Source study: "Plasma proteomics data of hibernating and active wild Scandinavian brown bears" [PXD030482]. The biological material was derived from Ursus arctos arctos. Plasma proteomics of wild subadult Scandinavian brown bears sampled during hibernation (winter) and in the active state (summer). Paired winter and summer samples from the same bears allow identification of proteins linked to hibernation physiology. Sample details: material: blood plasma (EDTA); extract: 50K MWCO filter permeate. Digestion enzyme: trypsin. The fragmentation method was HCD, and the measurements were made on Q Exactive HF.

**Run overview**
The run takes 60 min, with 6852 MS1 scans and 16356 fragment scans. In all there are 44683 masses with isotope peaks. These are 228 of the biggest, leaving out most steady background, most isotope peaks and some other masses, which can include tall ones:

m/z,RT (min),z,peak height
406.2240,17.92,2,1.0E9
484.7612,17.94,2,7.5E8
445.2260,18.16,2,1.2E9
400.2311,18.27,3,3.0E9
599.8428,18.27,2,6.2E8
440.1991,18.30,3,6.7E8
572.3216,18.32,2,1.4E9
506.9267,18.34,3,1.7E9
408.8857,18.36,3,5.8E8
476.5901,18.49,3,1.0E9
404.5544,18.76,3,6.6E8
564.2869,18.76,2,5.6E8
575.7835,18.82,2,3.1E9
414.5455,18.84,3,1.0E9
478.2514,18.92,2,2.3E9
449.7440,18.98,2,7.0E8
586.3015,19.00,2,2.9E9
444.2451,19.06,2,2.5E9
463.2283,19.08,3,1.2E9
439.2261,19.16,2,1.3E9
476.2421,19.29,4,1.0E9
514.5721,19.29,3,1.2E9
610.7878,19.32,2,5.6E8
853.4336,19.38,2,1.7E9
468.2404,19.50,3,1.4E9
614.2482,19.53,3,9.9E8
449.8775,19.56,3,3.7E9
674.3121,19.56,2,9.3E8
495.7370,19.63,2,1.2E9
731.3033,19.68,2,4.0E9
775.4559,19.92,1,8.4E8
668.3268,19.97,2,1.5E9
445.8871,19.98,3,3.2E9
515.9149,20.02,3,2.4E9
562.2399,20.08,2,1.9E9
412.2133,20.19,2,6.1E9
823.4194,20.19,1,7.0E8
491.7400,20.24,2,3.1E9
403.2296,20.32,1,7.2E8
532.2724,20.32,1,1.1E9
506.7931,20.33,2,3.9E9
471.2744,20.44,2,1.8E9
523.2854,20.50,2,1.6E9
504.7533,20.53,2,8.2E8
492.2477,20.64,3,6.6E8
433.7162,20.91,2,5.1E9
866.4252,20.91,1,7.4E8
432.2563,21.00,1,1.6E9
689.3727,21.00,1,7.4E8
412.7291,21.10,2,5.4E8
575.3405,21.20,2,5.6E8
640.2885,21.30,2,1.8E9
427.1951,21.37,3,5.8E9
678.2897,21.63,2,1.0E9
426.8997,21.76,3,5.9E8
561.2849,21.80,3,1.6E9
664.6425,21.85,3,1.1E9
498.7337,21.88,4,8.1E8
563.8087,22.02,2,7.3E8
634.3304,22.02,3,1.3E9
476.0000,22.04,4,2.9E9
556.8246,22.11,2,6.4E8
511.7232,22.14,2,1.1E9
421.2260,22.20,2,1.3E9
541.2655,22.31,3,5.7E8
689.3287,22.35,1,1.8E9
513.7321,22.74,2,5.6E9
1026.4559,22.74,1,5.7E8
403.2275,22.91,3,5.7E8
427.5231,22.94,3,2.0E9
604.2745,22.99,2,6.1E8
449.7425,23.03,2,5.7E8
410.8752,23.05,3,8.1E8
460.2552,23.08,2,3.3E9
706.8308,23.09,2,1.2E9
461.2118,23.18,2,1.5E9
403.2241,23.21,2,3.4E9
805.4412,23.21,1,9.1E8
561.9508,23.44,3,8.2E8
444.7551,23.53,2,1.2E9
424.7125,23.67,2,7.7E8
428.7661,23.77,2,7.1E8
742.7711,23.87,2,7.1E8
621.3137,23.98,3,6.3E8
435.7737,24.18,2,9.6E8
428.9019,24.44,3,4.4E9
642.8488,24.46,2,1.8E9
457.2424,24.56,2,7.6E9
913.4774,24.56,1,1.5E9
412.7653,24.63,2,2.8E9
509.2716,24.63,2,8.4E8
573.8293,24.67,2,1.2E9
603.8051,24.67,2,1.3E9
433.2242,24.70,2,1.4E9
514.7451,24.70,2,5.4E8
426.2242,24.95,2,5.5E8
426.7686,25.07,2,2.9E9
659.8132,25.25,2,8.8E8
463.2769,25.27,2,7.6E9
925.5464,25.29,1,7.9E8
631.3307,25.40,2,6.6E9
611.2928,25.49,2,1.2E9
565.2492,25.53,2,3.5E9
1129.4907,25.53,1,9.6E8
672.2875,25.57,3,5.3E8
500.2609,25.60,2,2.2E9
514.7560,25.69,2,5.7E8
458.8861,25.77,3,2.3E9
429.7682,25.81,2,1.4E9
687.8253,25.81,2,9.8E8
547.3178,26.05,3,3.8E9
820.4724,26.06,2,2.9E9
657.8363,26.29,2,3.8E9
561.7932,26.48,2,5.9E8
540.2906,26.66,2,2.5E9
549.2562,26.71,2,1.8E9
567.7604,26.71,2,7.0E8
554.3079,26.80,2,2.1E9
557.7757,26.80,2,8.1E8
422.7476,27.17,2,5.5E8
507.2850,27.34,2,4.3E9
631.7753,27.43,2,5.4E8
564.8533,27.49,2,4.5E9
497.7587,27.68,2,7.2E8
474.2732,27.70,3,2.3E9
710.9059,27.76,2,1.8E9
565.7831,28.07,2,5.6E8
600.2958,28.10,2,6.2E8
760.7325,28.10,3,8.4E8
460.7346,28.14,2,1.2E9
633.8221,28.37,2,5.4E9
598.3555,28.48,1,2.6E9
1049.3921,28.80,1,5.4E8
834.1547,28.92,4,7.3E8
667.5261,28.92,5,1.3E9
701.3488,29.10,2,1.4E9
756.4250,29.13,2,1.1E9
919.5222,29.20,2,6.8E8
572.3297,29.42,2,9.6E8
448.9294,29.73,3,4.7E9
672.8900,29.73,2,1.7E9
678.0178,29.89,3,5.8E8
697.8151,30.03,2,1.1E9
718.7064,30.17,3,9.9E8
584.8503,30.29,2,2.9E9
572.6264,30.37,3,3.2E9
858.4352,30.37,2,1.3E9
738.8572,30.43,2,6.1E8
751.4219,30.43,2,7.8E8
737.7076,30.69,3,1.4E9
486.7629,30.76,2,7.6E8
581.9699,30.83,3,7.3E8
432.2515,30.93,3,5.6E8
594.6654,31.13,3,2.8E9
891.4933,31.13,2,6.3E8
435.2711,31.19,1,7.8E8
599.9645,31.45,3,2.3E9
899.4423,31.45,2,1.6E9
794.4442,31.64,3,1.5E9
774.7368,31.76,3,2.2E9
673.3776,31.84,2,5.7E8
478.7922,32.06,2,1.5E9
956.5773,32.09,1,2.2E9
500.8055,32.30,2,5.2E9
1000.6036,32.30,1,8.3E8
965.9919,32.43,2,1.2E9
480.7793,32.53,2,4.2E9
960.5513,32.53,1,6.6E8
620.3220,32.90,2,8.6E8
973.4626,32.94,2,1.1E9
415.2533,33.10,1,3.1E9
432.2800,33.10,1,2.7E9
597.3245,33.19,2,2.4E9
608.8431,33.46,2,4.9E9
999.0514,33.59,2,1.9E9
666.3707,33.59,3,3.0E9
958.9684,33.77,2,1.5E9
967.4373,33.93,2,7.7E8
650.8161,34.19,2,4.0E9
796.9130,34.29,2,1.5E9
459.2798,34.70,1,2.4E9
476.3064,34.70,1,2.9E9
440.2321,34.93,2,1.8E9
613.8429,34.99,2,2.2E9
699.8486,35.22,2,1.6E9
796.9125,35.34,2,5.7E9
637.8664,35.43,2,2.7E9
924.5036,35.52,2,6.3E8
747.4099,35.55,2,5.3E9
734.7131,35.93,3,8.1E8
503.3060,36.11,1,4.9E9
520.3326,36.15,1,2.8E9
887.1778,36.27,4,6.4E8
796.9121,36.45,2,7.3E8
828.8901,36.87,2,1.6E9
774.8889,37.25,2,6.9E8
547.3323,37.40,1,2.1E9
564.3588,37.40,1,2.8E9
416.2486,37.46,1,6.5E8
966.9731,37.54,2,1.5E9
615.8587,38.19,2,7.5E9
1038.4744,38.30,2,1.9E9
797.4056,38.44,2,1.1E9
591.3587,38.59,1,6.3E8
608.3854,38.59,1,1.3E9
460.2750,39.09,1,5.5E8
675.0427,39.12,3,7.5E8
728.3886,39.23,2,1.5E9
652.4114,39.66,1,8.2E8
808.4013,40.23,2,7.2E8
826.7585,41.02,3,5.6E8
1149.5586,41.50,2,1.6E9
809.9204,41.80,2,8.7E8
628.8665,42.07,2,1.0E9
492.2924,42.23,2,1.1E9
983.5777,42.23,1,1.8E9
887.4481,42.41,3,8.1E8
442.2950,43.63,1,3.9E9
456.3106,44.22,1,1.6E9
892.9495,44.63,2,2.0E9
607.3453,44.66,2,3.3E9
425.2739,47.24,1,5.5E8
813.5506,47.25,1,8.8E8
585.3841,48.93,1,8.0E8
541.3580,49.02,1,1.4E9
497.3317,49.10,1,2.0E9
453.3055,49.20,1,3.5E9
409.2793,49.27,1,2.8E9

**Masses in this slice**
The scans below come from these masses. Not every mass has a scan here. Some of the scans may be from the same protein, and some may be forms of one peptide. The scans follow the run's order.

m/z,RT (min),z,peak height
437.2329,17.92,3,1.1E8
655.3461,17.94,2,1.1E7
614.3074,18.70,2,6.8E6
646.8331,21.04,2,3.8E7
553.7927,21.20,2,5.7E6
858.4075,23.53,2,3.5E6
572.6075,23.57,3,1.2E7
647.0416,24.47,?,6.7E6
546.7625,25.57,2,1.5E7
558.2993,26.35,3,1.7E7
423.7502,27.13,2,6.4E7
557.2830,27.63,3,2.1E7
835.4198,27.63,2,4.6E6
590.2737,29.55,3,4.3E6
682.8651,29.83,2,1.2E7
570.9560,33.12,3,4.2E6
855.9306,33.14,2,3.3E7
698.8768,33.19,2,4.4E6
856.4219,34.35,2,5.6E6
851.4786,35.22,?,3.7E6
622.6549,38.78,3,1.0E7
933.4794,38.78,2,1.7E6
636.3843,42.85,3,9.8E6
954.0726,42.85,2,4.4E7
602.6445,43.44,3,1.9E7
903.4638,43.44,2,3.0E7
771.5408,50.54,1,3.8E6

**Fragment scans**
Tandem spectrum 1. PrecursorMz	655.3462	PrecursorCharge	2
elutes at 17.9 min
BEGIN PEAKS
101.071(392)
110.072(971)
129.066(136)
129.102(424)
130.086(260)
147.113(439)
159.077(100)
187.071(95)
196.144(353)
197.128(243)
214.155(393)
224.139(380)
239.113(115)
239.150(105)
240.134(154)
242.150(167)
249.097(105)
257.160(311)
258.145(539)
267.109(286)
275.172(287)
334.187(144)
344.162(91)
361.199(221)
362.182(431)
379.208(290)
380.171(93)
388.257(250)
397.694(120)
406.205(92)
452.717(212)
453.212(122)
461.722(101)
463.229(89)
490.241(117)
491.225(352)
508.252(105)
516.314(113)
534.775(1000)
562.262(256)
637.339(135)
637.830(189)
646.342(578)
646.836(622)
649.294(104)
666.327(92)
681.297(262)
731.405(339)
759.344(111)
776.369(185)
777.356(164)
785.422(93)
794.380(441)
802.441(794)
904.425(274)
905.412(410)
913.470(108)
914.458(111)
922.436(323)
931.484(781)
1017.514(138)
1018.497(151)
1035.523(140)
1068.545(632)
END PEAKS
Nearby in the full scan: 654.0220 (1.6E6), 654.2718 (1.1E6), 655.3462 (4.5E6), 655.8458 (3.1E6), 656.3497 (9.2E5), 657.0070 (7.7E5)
Top hit: QLHEASQQLQK (0.99)
From: Apolipoprotein B (APOB, A0A452SJS0, Ursus americanus)
Explained peaks: 101.071 = a1+, 110.072 = Imm-H, 129.102 = y1-H2O+, 130.086 = y1-NH3+, 147.113 = y1+, 159.077 = internal-AS, 214.155 = a2+, 224.139 = b2-H2O+, 239.113 = internal-HE-CO, 242.150 = b2+, 249.097 = internal-HE-H2O, 257.160 = y2-H2O+, 258.145 = y2-NH3+, 267.109 = internal-HE, 275.172 = y2+, 361.199 = b3-H2O+, 362.182 = b3-NH3+, 379.208 = b3+, 388.257 = y3+, 397.694 = b7++, 452.717 = b8-H2O++, 453.212 = b8-NH3++, 461.722 = b8++, 490.241 = b4-H2O+, 491.225 = b4-NH3+, 508.252 = b4+, 516.314 = y4+, 534.775 = y9++, 562.262 = b5-NH3+, 646.342 = parent-H2O++, 646.836 = parent-NH3++, 649.294 = b6-NH3+, 666.327 = b6+, 731.405 = y6+, 776.369 = b7-H2O+, 777.356 = b7-NH3+, 785.422 = y7-NH3+, 794.380 = b7+, 802.441 = y7+, 904.425 = b8-H2O+, 905.412 = b8-NH3+, 913.470 = y8-H2O+, 914.458 = y8-NH3+, 922.436 = b8+, 931.484 = y8+, 1017.514 = b9-H2O+, 1018.497 = b9-NH3+, 1035.523 = b9+, 1068.545 = y9+

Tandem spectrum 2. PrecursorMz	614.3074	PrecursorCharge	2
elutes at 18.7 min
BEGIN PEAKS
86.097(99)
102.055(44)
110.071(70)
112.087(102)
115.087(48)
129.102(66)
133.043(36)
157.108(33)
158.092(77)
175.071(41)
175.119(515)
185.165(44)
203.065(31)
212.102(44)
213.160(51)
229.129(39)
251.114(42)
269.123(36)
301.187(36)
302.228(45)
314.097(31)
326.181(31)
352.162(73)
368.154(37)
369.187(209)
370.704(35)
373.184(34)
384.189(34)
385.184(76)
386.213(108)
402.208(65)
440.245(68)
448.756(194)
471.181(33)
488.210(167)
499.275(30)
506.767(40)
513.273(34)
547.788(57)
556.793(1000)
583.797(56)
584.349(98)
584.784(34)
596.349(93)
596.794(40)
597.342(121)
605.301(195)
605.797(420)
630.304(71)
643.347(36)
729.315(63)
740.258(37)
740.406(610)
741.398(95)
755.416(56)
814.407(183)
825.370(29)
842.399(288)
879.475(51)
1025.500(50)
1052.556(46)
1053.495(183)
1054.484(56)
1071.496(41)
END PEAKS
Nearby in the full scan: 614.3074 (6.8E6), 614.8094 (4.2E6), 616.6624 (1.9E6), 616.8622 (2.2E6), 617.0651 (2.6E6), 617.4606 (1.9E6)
Top hit: DTDRPSGIPNR (0.75)
Explained peaks: 86.097 = Imm-L/I, 112.087 = Imm-R-NH3, 157.108 = y1-H2O+, 158.092 = y1-NH3+, 175.119 = y1+, 212.102 = internal-PN, 314.097 = b3-H2O+, 369.187 = y3-NH3+, 370.704 = y7++, 373.184 = internal-TDR, 386.213 = y3+, 440.245 = y8-NH3++, 448.756 = y8++, 471.181 = b4-NH3+, 488.210 = b4+, 547.788 = y10-H2O++, 556.793 = y10++, 605.301 = parent-H2O++, 605.797 = parent-NH3++, 643.347 = y6+, 729.315 = b7+, 740.406 = y7+, 814.407 = a8+, 825.370 = b8-NH3+, 842.399 = b8+, 879.475 = y8-NH3+, 1025.500 = a10+, 1053.495 = b10+

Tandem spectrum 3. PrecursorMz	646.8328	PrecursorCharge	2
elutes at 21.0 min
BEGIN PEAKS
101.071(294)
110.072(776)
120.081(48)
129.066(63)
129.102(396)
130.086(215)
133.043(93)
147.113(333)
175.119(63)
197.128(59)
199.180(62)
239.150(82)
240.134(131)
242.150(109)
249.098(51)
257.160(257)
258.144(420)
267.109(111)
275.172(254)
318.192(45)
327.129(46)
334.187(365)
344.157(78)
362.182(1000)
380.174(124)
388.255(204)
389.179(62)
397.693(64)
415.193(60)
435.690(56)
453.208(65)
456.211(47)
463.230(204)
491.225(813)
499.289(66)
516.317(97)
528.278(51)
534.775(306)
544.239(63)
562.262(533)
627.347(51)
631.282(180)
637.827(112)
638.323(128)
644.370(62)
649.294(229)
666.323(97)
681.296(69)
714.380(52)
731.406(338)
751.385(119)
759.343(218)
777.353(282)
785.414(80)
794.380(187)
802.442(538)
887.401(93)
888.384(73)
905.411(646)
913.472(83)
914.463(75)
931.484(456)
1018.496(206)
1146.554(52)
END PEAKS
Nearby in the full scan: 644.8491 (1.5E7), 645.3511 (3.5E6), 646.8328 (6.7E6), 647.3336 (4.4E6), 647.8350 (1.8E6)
Compared with scan 1, this peptide measures about 17.03 Da lighter. Recurring here: scan 1's y1+, y2+, y3+, y4+, y6+, y7+, y8+ and y9++. Shifted by that mass, divided by the ion's charge: that scan's b3+ to 362.182, b4+ to 491.225, b6+ to 649.294, b7+ to 777.353, b7++ to 389.179.
Top hit: (pyro)-QLHEASQQLQK (0.99)
From: Apolipoprotein B (APOB, A0A452SJS0, Ursus americanus)
Explained peaks: 101.071 = Imm-Q, 110.072 = Imm-H, 129.102 = y1-H2O+, 130.086 = y1-NH3+, 147.113 = y1+, 197.128 = a2+, 242.150 = internal-QL, 249.098 = internal-HE-H2O, 257.160 = y2-H2O+, 258.144 = y2-NH3+, 267.109 = internal-HE, 275.172 = y2+, 334.187 = a3+, 344.157 = internal-SQQ, 362.182 = b3+, 380.174 = b7-H2O++, 388.255 = y3+, 389.179 = b7++, 415.193 = internal-ASQQ, 453.208 = b8++, 463.230 = a4+, 491.225 = b4+, 499.289 = y4-NH3+, 516.317 = y4+, 534.775 = y9++, 562.262 = b5+, 627.347 = y5-NH3+, 631.282 = b6-H2O+, 637.827 = parent-H2O++, 638.323 = parent-NH3++, 644.370 = y5+, 649.294 = b6+, 714.380 = y6-NH3+, 731.406 = y6+, 759.343 = b7-H2O+, 777.353 = b7+, 785.414 = y7-NH3+, 802.442 = y7+, 887.401 = b8-H2O+, 888.384 = b8-NH3+, 905.411 = b8+, 913.472 = y8-H2O+, 914.463 = y8-NH3+, 931.484 = y8+, 1018.496 = b9+, 1146.554 = b10+

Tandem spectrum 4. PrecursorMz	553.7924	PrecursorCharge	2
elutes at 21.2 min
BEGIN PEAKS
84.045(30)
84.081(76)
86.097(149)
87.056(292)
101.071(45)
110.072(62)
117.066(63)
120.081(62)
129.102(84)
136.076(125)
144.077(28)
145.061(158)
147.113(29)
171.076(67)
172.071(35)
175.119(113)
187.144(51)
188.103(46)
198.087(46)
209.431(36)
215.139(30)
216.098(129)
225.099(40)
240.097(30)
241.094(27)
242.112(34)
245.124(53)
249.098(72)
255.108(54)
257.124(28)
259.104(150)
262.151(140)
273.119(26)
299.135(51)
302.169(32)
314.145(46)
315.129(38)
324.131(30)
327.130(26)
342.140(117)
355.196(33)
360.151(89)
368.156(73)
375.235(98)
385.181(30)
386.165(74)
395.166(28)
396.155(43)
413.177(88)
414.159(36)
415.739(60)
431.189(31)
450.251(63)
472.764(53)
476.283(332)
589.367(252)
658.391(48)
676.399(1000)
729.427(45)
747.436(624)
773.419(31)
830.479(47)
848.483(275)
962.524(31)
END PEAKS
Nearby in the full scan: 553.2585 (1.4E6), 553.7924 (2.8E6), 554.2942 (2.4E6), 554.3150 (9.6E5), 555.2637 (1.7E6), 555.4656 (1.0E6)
Top hit: SGNTASLTISR (0.75)
Explained peaks: 86.097 = Imm-L/I, 87.056 = Imm-N, 117.066 = a2+, 144.077 = internal-GN-CO, 145.061 = b2+, 172.071 = internal-GN, 175.119 = y1+, 187.144 = internal-LT-CO, 188.103 = internal-NT-CO, 198.087 = internal-NT-H2O, 215.139 = internal-LT, 216.098 = internal-NT, 241.094 = b3-H2O+, 245.124 = y2-NH3+, 255.108 = internal-GNT-H2O, 259.104 = b3+, 262.151 = y2+, 273.119 = internal-GNT, 302.169 = internal-SLT, 342.140 = b4-H2O+, 360.151 = b4+, 375.235 = y3+, 413.177 = b5-H2O+, 414.159 = b5-NH3+, 415.739 = y8-H2O++, 431.189 = b5+, 472.764 = y9-H2O++, 476.283 = y4+, 589.367 = y5+, 658.391 = y6-H2O+, 676.399 = y6+, 729.427 = y7-H2O+, 747.436 = y7+, 830.479 = y8-H2O+, 848.483 = y8+, 962.524 = y9+

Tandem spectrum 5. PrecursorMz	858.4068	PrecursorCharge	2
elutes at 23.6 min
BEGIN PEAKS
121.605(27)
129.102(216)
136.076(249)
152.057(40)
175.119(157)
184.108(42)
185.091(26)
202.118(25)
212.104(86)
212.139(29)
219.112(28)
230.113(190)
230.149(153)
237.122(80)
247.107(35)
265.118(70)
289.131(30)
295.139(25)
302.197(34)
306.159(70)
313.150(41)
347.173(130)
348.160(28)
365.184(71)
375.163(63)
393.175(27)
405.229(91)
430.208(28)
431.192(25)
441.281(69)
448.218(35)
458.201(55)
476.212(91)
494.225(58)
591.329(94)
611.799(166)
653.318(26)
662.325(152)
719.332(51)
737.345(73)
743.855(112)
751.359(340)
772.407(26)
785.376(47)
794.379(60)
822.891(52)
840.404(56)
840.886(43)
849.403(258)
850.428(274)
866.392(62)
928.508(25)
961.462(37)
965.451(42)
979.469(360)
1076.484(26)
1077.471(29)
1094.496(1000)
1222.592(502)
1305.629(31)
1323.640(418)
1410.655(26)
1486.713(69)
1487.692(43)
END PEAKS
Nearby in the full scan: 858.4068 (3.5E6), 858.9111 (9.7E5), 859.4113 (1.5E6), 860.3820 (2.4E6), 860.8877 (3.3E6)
Top hit: AGTYTKDEVC(cam)SVVMR (0.99)
From: Apolipoprotein B (APOB, A0A452SJS0, Ursus americanus)
Explained peaks: 136.076 = Imm-Y, 175.119 = y1+, 202.118 = a3+, 212.104 = b3-H2O+, 212.139 = internal-TK-H2O, 230.113 = b3+, 230.149 = internal-TK, 237.122 = internal-TY-CO, 247.107 = internal-TY-H2O, 265.118 = internal-TY, 289.131 = y2-NH3+, 306.159 = y2+, 365.184 = a4+, 375.163 = b4-H2O+, 393.175 = b4+, 405.229 = y3+, 476.212 = b5-H2O+, 494.225 = b5+, 591.329 = y5+, 611.799 = y10++, 653.318 = y11-H2O++, 662.325 = y11++, 719.332 = b7-H2O+, 737.345 = b7+, 743.855 = y12++, 751.359 = y6+, 785.376 = y13-H2O++, 794.379 = y13++, 822.891 = y14++, 849.403 = parent-H2O++, 850.428 = y7+, 866.392 = b8+, 961.462 = y8-H2O+, 965.451 = b9+, 979.469 = y8+, 1076.484 = y9-H2O+, 1077.471 = y9-NH3+, 1094.496 = y9+, 1222.592 = y10+, 1305.629 = y11-H2O+, 1323.640 = y11+, 1410.655 = b13+, 1486.713 = y12+

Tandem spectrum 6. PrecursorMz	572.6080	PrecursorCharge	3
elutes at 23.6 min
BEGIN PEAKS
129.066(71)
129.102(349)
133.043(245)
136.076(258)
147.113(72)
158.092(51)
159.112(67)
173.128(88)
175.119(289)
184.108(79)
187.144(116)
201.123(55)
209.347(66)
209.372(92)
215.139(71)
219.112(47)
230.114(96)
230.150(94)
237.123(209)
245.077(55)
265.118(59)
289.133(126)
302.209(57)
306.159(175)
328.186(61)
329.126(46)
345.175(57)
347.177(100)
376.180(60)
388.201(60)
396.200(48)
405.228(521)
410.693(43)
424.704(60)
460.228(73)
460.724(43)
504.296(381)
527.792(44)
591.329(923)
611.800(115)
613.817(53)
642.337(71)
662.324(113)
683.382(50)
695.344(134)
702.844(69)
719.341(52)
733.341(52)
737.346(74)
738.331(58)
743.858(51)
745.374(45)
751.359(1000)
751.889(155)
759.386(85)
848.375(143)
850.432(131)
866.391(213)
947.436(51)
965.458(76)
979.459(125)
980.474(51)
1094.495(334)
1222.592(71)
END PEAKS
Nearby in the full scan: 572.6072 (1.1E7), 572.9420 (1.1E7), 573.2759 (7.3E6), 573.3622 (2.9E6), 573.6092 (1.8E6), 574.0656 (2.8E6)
The same neutral mass as scan 5, at another charge and at about the same time. Recurring here: scan 5's y5+, y6+, y7+, y9+, y10+, y10++, y11++ and y12++.
Top hit: AGTYTKDEVC(cam)SVVMR (0.99)
From: Apolipoprotein B (APOB, A0A452SJS0, Ursus americanus)
Explained peaks: 129.066 = b2+, 133.043 = Imm-C(cam), 136.076 = Imm-Y, 158.092 = y1-NH3+, 175.119 = y1+, 230.114 = b3+, 230.150 = internal-TK, 237.123 = internal-TY-CO, 245.077 = internal-DE, 265.118 = internal-TY, 289.133 = y2-NH3+, 306.159 = y2+, 345.175 = internal-TKD, 376.180 = y6++, 388.201 = y3-NH3+, 405.228 = y3+, 504.296 = y4+, 591.329 = y5+, 611.800 = y10++, 662.324 = y11++, 719.341 = b7-H2O+, 737.346 = b7+, 743.858 = y12++, 751.359 = y6+, 848.375 = b8-H2O+, 850.432 = y7+, 866.391 = b8+, 965.458 = b9+, 1094.495 = y9+, 1222.592 = y10+

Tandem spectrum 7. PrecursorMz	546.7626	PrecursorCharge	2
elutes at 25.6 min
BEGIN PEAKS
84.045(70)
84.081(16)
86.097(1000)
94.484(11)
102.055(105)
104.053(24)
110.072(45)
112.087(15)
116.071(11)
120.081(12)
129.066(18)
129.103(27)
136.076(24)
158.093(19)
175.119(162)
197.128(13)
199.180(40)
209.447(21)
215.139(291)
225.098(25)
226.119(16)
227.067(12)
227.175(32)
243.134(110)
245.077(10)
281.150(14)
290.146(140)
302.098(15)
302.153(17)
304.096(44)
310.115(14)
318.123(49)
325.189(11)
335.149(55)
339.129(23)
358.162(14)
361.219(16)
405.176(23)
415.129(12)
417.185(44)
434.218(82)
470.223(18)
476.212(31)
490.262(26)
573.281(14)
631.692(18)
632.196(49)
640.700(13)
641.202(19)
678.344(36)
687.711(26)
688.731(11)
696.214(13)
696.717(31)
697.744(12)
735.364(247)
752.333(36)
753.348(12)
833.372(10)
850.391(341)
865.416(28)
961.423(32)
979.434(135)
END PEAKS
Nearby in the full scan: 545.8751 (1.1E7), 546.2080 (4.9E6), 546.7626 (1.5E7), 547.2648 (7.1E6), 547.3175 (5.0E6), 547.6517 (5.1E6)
Top hit: IEDGMLVC(cam)R (0.99)
From: Apolipoprotein B (APOB, A0A452SJS0, Ursus americanus)
Explained peaks: 84.045 = Imm-E-H2O, 86.097 = Imm-L/I, 102.055 = Imm-E, 104.053 = Imm-M, 112.087 = Imm-R-NH3, 158.093 = y1-NH3+, 175.119 = y1+, 215.139 = a2+, 227.067 = internal-ED-H2O, 243.134 = b2+, 245.077 = internal-ED, 302.098 = internal-EDG, 302.153 = internal-GML, 304.096 = internal-DGM, 318.123 = y2-NH3+, 335.149 = y2+, 358.162 = b3+, 434.218 = y3+, 678.344 = y5+, 735.364 = y6+, 833.372 = y7-NH3+, 850.391 = y7+, 961.423 = y8-H2O+, 979.434 = y8+

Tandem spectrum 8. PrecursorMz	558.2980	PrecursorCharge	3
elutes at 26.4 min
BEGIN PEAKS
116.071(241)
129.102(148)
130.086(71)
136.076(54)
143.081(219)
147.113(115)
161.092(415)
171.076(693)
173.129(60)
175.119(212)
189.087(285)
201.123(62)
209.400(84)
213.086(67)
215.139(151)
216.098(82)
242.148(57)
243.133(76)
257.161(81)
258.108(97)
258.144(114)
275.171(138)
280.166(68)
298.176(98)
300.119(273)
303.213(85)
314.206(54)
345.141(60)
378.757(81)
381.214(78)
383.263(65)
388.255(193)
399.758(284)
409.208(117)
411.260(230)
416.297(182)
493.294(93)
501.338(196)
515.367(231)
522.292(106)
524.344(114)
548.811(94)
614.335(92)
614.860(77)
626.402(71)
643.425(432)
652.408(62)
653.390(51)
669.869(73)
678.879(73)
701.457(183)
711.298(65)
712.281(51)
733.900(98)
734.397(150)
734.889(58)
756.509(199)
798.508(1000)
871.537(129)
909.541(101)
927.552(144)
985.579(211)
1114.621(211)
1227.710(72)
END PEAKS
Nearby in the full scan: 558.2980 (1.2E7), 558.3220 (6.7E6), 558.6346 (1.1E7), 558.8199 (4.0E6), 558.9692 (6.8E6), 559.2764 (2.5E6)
Top hit: TSQEIENDIQVLKR (0.99)
From: Apolipoprotein B (APOB, A0A452SJS0, Ursus americanus)
Explained peaks: 161.092 = a2+, 171.076 = b2-H2O+, 175.119 = y1+, 189.087 = b2+, 215.139 = internal-EI-CO, 216.098 = internal-SQ, 242.148 = internal-IQ, 243.133 = internal-EI, 258.108 = internal-QE, 300.119 = b3-NH3+, 303.213 = y2+, 345.141 = internal-SQE, 378.757 = y6++, 416.297 = y3+, 493.294 = y8++, 515.367 = y4+, 548.811 = y9-H2O++, 626.402 = y5-NH3+, 643.425 = y5+, 669.869 = y11-H2O++, 678.879 = y11++, 733.900 = y12-H2O++, 734.397 = y12-NH3++, 756.509 = y6+, 871.537 = y7+, 985.579 = y8+, 1114.621 = y9+, 1227.710 = y10+

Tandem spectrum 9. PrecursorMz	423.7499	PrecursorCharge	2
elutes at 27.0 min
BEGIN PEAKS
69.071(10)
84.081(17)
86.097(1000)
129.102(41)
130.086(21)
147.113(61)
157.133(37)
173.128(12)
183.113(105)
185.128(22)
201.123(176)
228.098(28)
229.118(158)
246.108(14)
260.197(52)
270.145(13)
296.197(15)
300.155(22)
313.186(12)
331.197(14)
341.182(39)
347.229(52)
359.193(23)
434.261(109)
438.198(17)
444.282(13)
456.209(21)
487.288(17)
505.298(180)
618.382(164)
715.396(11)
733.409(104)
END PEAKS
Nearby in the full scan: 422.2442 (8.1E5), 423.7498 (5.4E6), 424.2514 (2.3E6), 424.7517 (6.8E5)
Top hit: LDIASSLK (0.99)
From: Apolipoprotein B (APOB, A0A452SJS0, Ursus americanus)
Explained peaks: 84.081 = Imm-K-NH3, 86.097 = Imm-L/I, 129.102 = y1-H2O+, 130.086 = y1-NH3+, 147.113 = y1+, 157.133 = internal-IA-CO, 185.128 = internal-IA, 201.123 = a2+, 228.098 = internal-ASS-H2O, 229.118 = b2+, 246.108 = internal-ASS, 260.197 = y2+, 300.155 = internal-DIA, 347.229 = y3+, 359.193 = internal-IASS, 434.261 = y4+, 487.288 = y5-H2O+, 505.298 = y5+, 618.382 = y6+, 715.396 = y7-H2O+, 733.409 = y7+

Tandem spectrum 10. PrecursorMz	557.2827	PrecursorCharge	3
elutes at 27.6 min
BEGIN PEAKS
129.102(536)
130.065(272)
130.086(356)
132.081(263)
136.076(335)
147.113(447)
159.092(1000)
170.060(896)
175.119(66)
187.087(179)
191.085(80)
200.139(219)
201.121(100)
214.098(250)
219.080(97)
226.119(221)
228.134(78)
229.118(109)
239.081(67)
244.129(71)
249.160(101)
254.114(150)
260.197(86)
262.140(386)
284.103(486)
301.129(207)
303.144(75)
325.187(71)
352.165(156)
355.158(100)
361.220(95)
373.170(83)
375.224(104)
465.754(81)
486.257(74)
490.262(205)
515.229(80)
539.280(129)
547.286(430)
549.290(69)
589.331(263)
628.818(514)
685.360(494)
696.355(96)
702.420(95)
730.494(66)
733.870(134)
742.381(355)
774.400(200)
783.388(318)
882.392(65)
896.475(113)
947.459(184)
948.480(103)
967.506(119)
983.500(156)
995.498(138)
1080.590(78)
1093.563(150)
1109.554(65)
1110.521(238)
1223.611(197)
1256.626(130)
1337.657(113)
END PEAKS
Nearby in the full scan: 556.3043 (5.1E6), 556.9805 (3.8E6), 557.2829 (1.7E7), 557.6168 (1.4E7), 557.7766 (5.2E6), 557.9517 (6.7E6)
Top hit: WNLYYRPQSSLDK (0.99)
From: Apolipoprotein B (APOB, A0A452SJS0, Ursus americanus)
Explained peaks: 129.102 = y1-H2O+, 130.086 = y1-NH3+, 136.076 = Imm-Y, 147.113 = y1+, 159.092 = Imm-W, 200.139 = internal-NL-CO, 201.121 = internal-SL, 226.119 = internal-PQ, 228.134 = internal-NL, 229.118 = internal-LD, 244.129 = y2-H2O+, 262.140 = y2+, 284.103 = b2-NH3+, 301.129 = b2+, 375.224 = y3+, 465.754 = y8++, 547.286 = y9++, 549.290 = y5+, 628.818 = y10++, 685.360 = y11++, 733.870 = y12-NH3++, 742.381 = y12++, 774.400 = y7+, 1093.563 = y9+, 1256.626 = y10+
Probable co-eluting peptide: MSISGTYDLK, charge 2, m/z 557.78; its peaks: 219.080 = b2+, 260.197 = y2+, 696.355 = y6+, 783.388 = y7+, 896.475 = y8+, 983.500 = y9+

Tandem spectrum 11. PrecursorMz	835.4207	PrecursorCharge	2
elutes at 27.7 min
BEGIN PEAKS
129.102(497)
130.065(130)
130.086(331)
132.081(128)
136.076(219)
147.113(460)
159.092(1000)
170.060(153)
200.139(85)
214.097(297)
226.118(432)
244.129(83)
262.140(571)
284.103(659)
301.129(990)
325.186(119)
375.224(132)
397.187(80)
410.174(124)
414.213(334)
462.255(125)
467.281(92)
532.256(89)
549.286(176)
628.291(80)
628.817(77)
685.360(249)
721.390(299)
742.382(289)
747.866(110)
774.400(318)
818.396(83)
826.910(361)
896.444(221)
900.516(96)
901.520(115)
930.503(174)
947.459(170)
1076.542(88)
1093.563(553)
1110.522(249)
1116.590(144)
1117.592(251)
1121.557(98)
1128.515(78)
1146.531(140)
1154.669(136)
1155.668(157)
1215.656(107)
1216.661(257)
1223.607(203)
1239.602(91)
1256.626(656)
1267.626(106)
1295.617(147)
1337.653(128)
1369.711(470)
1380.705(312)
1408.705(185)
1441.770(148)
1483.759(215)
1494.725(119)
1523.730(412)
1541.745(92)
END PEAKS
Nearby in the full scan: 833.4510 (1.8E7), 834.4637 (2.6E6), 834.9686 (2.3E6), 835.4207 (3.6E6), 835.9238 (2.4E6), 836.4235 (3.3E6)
The same neutral mass as scan 10, in a different charge state and at about the same time. Recurring here: scan 10's y3+, y5+, y7+, y9+, y10+, y10++, y11++ and y12++.
Top hit: WNLYYRPQSSLDK (0.99)
From: Apolipoprotein B (APOB, A0A452SJS0, Ursus americanus)
Explained peaks: 129.102 = y1-H2O+, 130.086 = y1-NH3+, 136.076 = Imm-Y, 147.113 = y1+, 159.092 = Imm-W, 226.118 = internal-PQ, 244.129 = y2-H2O+, 262.140 = y2+, 284.103 = b2-NH3+, 301.129 = b2+, 375.224 = y3+, 397.187 = b3-NH3+, 414.213 = b3+, 462.255 = y4+, 532.256 = y5-NH3+, 549.286 = y5+, 628.291 = internal-PQSSLD, 628.817 = y10++, 685.360 = y11++, 742.382 = y12++, 774.400 = y7+, 826.910 = parent-NH3++, 896.444 = b6+, 930.503 = y8+, 1076.542 = y9-NH3+, 1093.563 = y9+, 1121.557 = b8+, 1239.602 = y10-NH3+, 1256.626 = y10+, 1267.626 = a10+, 1295.617 = b10+, 1369.711 = y11+, 1380.705 = a11+, 1408.705 = b11+, 1483.759 = y12+, 1523.730 = b12+

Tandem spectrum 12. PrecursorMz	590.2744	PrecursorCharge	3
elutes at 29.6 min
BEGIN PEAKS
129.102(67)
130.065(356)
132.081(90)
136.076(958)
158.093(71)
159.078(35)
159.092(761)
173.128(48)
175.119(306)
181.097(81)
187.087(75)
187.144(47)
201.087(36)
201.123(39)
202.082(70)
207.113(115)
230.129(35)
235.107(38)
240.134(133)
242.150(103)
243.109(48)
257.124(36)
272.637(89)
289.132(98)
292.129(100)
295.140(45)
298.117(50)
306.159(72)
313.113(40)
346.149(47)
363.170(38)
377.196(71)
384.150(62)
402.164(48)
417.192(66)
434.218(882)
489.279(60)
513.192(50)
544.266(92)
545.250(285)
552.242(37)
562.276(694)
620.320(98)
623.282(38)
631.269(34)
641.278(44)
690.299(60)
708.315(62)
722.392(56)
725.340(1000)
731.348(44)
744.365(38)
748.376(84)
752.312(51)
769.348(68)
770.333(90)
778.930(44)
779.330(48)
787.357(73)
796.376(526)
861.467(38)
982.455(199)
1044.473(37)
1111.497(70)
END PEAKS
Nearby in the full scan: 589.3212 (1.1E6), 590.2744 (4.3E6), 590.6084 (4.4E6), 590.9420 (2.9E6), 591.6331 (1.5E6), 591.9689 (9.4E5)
Top hit: GSLQNSAEWAYQGAMR (0.99)
From: Apolipoprotein B (APOB, A0A452SJS0, Ursus americanus)
Explained peaks: 136.076 = Imm-Y, 158.093 = y1-NH3+, 159.078 = internal-SA, 159.092 = Imm-W, 173.128 = internal-SL-CO, 175.119 = y1+, 201.087 = internal-AE, 201.123 = internal-SL, 202.082 = internal-NS, 207.113 = internal-AY-CO, 235.107 = internal-AY, 240.134 = b3-H2O+, 242.150 = internal-LQ, 243.109 = internal-QN, 257.124 = internal-QGA, 289.132 = y2-NH3+, 292.129 = internal-YQ, 306.159 = y2+, 363.170 = y6++, 377.196 = y3+, 402.164 = internal-NSAE, 417.192 = y4-NH3+, 434.218 = y4+, 545.250 = y5-NH3+, 562.276 = y5+, 708.315 = y6-NH3+, 725.340 = y6+, 769.348 = b8-H2O+, 770.333 = b8-NH3+, 787.357 = b8+, 796.376 = y7+, 982.455 = y8+, 1044.473 = b10+, 1111.497 = y9+

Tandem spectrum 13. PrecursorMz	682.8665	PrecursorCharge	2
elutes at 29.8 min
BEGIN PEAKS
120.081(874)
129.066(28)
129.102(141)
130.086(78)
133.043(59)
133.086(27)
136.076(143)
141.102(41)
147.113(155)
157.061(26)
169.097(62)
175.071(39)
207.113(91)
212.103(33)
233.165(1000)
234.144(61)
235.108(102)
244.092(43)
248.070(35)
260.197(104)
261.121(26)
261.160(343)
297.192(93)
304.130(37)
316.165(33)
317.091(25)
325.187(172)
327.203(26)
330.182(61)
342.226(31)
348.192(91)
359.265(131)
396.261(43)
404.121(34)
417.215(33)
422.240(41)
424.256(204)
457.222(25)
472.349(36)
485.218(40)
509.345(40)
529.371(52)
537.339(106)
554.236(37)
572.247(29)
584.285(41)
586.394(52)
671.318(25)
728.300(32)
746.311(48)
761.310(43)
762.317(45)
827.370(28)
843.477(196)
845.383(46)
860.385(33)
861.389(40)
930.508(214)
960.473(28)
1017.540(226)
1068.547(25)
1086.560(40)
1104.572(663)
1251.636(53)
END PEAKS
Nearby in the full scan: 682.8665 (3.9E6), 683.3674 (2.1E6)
Top hit: LFSSSC(cam)PGGIVLK (0.99)
From: Apolipoprotein M (APOM, A0A452RAA5, Ursus americanus)
Explained peaks: 120.081 = Imm-F, 129.102 = y1-H2O+, 130.086 = y1-NH3+, 133.043 = Imm-C(cam), 147.113 = y1+, 157.061 = internal-SS-H2O, 175.071 = internal-SS, 207.113 = internal-FS-CO, 212.103 = internal-PGG, 233.165 = a2+, 235.108 = internal-FS, 248.070 = internal-SC(cam), 260.197 = y2+, 261.160 = b2+, 325.187 = internal-PGGI, 327.203 = internal-GGIV, 330.182 = b3-H2O+, 342.226 = y7++, 348.192 = b3+, 359.265 = y3+, 417.215 = b4-H2O+, 422.240 = y8++, 424.256 = internal-PGGIV, 472.349 = y4+, 529.371 = y5+, 537.339 = internal-PGGIVL, 586.394 = y6+, 843.477 = y8+, 930.508 = y9+, 1017.540 = y10+, 1086.560 = y11-H2O+, 1104.572 = y11+, 1251.636 = y12+

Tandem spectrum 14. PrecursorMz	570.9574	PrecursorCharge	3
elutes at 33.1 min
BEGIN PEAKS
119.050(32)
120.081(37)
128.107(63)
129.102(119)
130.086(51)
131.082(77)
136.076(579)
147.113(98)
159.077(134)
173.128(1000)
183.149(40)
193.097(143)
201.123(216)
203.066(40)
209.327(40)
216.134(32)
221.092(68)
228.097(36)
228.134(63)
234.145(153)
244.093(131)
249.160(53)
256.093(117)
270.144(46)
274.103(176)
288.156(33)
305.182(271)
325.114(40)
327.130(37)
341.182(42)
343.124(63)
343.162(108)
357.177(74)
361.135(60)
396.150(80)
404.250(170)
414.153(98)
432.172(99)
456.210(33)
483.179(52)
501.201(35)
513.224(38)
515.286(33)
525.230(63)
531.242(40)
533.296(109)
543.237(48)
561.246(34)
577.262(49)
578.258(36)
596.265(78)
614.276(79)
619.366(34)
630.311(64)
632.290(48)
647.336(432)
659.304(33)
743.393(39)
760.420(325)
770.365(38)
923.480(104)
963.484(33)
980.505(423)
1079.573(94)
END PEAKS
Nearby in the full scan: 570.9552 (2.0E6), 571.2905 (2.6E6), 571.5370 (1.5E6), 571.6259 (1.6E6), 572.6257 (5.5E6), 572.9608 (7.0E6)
Top hit: SISADSAVGYLNEVASK (0.99)
From: Apolipoprotein B (APOB, A0A452SJS0, Ursus americanus)
Explained peaks: 129.102 = y1-H2O+, 130.086 = y1-NH3+, 131.082 = internal-SA-CO, 136.076 = Imm-Y, 147.113 = y1+, 159.077 = internal-SA, 173.128 = a2+, 193.097 = internal-GY-CO, 201.123 = b2+, 203.066 = internal-DS, 216.134 = y2-H2O+, 221.092 = internal-GY, 228.134 = internal-LN, 234.145 = y2+, 244.093 = internal-NE, 256.093 = internal-SAD-H2O, 270.144 = b3-H2O+, 274.103 = internal-SAD, 288.156 = b3+, 305.182 = y3+, 341.182 = b4-H2O+, 343.162 = internal-NEV, 357.177 = internal-LNE, 361.135 = internal-SADS, 404.250 = y4+, 456.210 = b5-H2O+, 515.286 = y5-H2O+, 533.296 = y5+, 543.237 = b6-H2O+, 561.246 = b6+, 614.276 = b7-H2O+, 630.311 = y6-NH3+, 632.290 = b7+, 647.336 = y6+, 743.393 = y7-NH3+, 760.420 = y7+, 770.365 = b9-H2O+, 923.480 = y8+, 963.484 = y9-NH3+, 980.505 = y9+, 1079.573 = y10+

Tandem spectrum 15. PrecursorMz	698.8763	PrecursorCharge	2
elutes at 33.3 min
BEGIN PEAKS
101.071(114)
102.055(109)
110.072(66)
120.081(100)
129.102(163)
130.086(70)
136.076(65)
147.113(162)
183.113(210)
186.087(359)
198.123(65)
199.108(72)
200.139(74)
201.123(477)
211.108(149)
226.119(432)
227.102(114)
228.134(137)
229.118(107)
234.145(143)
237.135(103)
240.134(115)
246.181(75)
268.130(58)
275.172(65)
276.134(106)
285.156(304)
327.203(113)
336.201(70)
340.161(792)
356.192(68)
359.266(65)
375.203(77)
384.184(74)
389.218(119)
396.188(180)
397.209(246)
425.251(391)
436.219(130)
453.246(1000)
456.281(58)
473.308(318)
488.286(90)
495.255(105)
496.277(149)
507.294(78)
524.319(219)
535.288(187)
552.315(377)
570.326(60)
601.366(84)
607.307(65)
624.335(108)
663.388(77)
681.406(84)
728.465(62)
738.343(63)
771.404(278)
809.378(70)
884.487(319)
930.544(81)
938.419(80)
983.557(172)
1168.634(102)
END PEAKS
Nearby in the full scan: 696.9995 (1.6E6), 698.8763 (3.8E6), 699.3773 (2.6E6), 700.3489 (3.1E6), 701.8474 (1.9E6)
Top hit: EVGQVLFQVYSK (0.99)
From: Apolipoprotein B (APOB, A0A452SJS0, Ursus americanus)
Explained peaks: 101.071 = Imm-Q, 102.055 = a1+, 120.081 = Imm-F, 129.102 = y1-H2O+, 130.086 = y1-NH3+, 136.076 = Imm-Y, 147.113 = y1+, 201.123 = a2+, 211.108 = b2-H2O+, 229.118 = b2+, 234.145 = y2+, 268.130 = b3-H2O+, 285.156 = internal-VGQ, 375.203 = internal-FQV, 389.218 = internal-LFQ, 396.188 = b4-H2O+, 397.209 = y3+, 488.286 = internal-QVLF, 495.255 = b5-H2O+, 496.277 = y4+, 607.307 = y5-NH3+, 624.335 = y5+, 771.404 = y6+, 884.487 = y7+, 983.557 = y8+, 1168.634 = y10+

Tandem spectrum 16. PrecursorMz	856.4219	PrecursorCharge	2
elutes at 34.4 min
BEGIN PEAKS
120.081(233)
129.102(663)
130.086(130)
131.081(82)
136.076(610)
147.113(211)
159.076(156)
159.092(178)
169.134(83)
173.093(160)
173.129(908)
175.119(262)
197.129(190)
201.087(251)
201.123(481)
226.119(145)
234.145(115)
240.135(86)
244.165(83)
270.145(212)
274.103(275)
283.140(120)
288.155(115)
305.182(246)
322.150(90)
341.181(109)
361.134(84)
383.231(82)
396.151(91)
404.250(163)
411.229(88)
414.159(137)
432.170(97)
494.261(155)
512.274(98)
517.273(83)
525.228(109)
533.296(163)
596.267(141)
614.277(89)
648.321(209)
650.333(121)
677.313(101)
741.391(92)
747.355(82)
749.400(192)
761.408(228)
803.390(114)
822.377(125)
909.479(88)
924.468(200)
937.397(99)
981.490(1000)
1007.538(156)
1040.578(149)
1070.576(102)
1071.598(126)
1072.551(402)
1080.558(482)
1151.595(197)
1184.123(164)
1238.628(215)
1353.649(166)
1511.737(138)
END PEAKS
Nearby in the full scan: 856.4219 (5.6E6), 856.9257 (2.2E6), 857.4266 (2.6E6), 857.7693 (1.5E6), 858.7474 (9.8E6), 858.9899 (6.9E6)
Against scan 14, this peptide measures about 0.98 Da heavier. Shared peaks include scan 14's b2+, b3+, y1+, y2+, y3+, y4+ and y5+. Shifted by that mass: scan 14's y6+ to 648.321, y7+ to 761.408, y8+ to 924.468, y9+ to 981.490, y10+ to 1080.558.
Top hit: SISADSAVGYLN(deam)EVASK (0.99)
From: Apolipoprotein B (APOB, A0A452SJS0, Ursus americanus)
Explained peaks: 129.102 = y1-H2O+, 130.086 = y1-NH3+, 131.081 = internal-SA-CO, 136.076 = Imm-Y, 147.113 = y1+, 159.076 = internal-SA, 173.129 = a2+, 201.123 = b2+, 234.145 = y2+, 270.145 = b3-H2O+, 274.103 = internal-SAD, 288.155 = b3+, 305.182 = y3+, 341.181 = b4-H2O+, 361.134 = internal-SADS, 404.250 = y4+, 533.296 = y5+, 614.277 = b7-H2O+, 648.321 = y6+, 747.355 = y15-H2O++, 761.408 = y7+, 924.468 = y8+, 981.490 = y9+, 1080.558 = y10+, 1151.595 = y11+, 1238.628 = y12+, 1353.649 = y13+, 1511.737 = y15+

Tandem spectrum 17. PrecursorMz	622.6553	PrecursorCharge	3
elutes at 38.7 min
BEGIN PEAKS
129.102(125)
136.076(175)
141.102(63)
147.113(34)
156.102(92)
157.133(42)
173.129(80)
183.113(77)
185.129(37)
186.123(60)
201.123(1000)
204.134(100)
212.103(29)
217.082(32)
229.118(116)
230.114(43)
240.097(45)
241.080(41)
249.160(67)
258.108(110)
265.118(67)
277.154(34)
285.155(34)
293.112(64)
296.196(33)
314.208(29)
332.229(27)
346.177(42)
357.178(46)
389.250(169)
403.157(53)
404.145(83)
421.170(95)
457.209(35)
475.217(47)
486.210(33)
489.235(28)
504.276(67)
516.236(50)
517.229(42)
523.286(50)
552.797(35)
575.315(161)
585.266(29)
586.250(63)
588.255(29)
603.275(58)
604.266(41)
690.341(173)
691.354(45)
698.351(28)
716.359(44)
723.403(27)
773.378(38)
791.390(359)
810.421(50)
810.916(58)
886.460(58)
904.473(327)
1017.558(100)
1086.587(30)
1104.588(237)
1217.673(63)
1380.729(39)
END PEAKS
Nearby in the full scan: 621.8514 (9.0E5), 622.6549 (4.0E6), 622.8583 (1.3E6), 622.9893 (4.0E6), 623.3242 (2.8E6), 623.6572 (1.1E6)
Top hit: DIQEYLSILTDADGKGK (0.99)
From: Apolipoprotein B (APOB, A0A452SJS0, Ursus americanus)
Explained peaks: 129.102 = y1-H2O+, 136.076 = Imm-Y, 147.113 = y1+, 186.123 = y2-H2O+, 201.123 = a2+, 204.134 = y2+, 217.082 = internal-TD, 229.118 = b2+, 230.114 = internal-QE-CO, 240.097 = internal-QE-H2O, 249.160 = internal-YL-CO, 258.108 = internal-QE, 265.118 = internal-EY-CO, 277.154 = internal-YL, 293.112 = internal-EY, 296.196 = internal-LSI-H2O, 314.208 = internal-LSI, 332.229 = y3+, 357.178 = b3+, 389.250 = y4+, 421.170 = internal-QEY, 504.276 = y5+, 552.797 = y11++, 575.315 = y6+, 690.341 = y7+, 773.378 = y8-H2O+, 791.390 = y8+, 810.421 = y15-H2O++, 810.916 = y15-NH3++, 886.460 = y9-H2O+, 904.473 = y9+, 1017.558 = y10+, 1086.587 = y11-H2O+, 1104.588 = y11+, 1217.673 = y12+, 1380.729 = y13+

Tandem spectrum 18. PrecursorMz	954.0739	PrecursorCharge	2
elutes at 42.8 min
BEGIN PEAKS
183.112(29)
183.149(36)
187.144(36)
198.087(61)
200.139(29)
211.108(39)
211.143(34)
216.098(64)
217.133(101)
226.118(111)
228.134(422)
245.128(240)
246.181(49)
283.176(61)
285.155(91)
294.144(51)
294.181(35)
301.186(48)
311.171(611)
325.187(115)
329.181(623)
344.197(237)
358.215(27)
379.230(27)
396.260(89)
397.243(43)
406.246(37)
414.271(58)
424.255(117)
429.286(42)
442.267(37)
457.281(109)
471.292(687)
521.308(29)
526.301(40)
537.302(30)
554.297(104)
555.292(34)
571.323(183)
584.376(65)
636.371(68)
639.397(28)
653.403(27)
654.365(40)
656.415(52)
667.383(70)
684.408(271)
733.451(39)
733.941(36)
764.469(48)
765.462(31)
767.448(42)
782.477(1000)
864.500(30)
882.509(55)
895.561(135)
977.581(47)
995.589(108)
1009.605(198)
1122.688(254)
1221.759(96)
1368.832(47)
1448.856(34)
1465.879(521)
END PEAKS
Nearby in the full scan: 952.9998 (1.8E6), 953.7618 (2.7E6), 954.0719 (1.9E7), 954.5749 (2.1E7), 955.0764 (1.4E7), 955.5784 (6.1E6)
Top hit: LNTLPFVLNIPTLPQVK (0.99)
From: Apolipoprotein B (APOB, A0A452SJS0, Ursus americanus)
Explained peaks: 183.149 = internal-LP-CO, 198.087 = internal-NT-H2O, 200.139 = a2+, 211.108 = b2-NH3+, 211.143 = internal-LP, 216.098 = internal-NT, 217.133 = internal-PF-CO, 226.118 = internal-PQ, 228.134 = b2+, 245.128 = internal-PF, 246.181 = y2+, 301.186 = a3+, 311.171 = b3-H2O+, 325.187 = internal-NIP, 329.181 = b3+, 344.197 = internal-PFV, 358.215 = internal-LPF, 414.271 = a4+, 424.255 = b4-H2O+, 442.267 = b4+, 457.281 = internal-LPFV, 471.292 = y4+, 521.308 = b5-H2O+, 537.302 = internal-PTLPQ, 571.323 = internal-PFVLN, 584.376 = y5+, 636.371 = internal-PTLPQV, 684.408 = internal-PFVLNI, 764.469 = y7-H2O+, 767.448 = b7-H2O+, 782.477 = y7+, 895.561 = y8+, 1009.605 = y9+, 1122.688 = y10+, 1221.759 = y11+, 1368.832 = y12+, 1448.856 = y13-NH3+, 1465.879 = y13+

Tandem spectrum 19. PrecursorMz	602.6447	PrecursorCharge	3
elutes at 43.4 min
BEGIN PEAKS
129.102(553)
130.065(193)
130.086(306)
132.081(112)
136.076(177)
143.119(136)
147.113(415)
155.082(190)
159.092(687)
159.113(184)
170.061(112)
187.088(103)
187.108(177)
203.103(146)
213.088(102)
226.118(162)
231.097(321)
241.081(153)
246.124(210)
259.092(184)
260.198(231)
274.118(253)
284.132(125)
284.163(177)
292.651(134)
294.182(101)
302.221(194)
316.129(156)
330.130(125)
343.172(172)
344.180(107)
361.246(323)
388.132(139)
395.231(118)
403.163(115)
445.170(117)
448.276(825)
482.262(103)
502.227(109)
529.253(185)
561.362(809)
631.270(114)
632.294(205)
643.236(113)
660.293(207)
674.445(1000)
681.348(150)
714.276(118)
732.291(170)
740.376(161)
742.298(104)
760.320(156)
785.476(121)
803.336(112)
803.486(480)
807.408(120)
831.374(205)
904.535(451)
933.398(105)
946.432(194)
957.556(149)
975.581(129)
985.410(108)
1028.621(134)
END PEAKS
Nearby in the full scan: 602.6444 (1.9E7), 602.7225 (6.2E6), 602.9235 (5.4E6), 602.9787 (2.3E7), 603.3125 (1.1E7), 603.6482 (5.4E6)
Top hit: VSWEEEAATELLSTLK (0.99)
From: Apolipoprotein B (APOB, A0A452SJS0, Ursus americanus)
Explained peaks: 129.102 = y1-H2O+, 130.086 = y1-NH3+, 147.113 = y1+, 159.092 = Imm-W, 159.113 = a2+, 187.108 = b2+, 203.103 = internal-TE-CO, 213.088 = internal-TE-H2O, 231.097 = internal-TE, 241.081 = internal-EE-H2O, 246.124 = internal-SW-CO, 259.092 = internal-EE, 260.198 = y2+, 274.118 = internal-SW, 316.129 = internal-WE, 330.130 = internal-EEA, 344.180 = internal-TEL, 361.246 = y3+, 388.132 = internal-EEE, 403.163 = internal-SWE, 445.170 = internal-WEE, 448.276 = y4+, 502.227 = b4+, 561.362 = y5+, 631.270 = b5+, 674.445 = y6+, 742.298 = b6-H2O+, 760.320 = b6+, 785.476 = y7-H2O+, 803.486 = y7+, 904.535 = y8+, 957.556 = y9-H2O+, 975.581 = y9+
Probable co-eluting peptide: ARDWMTDGISSLKDYWSTFK, charge 4, m/z 602.54; its peaks: 294.182 = y2+, 343.172 = b3+, 395.231 = y3+, 482.262 = y4+, 529.253 = b4+, 660.293 = b5+, 946.432 = y7+

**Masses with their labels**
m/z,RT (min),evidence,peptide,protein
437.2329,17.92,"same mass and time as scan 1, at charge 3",QLHEASQQLQK,APOB
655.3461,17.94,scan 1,QLHEASQQLQK,APOB
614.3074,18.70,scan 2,DTDRPSGIPNR (uncertain),-
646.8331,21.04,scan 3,(pyro)-QLHEASQQLQK,APOB
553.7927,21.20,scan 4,SGNTASLTISR (uncertain),-
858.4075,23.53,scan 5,AGTYTKDEVC(cam)SVVMR,APOB
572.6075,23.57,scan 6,AGTYTKDEVC(cam)SVVMR,APOB
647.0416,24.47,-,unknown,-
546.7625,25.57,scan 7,IEDGMLVC(cam)R,APOB
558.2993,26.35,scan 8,TSQEIENDIQVLKR,APOB
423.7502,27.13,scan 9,LDIASSLK,APOB
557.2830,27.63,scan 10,WNLYYRPQSSLDK,APOB
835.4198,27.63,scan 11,WNLYYRPQSSLDK,APOB
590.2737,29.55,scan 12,GSLQNSAEWAYQGAMR,APOB
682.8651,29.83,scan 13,LFSSSC(cam)PGGIVLK,APOM
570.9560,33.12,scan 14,SISADSAVGYLNEVASK,APOB
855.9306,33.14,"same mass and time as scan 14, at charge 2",SISADSAVGYLNEVASK,APOB
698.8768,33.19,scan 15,EVGQVLFQVYSK,APOB
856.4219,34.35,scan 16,SISADSAVGYLN(deam)EVASK,APOB
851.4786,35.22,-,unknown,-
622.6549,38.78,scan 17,DIQEYLSILTDADGKGK,APOB
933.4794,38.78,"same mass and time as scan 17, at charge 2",DIQEYLSILTDADGKGK,APOB
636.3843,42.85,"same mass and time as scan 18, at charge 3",LNTLPFVLNIPTLPQVK,APOB
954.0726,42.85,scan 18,LNTLPFVLNIPTLPQVK,APOB
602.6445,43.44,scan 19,VSWEEEAATELLSTLK,APOB
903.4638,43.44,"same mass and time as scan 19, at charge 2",VSWEEEAATELLSTLK,APOB
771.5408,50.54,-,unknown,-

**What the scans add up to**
- Scans 1, 3, 5, 6, 7, 8, 9, 10, 11, 12, 14, 15, 16, 17, 18 and 19: 12 peptides of Apolipoprotein B (APOB, A0A452SJS0, Ursus americanus). These scans cover residues 3523-3530, 3638-3654, 3694-3710, 3800-3808, 3886-3898, 3920-3935, 3970-3985, 4073-4099, 4181-4194, 4237-4247 and 4318-4334 of its 4436 residues.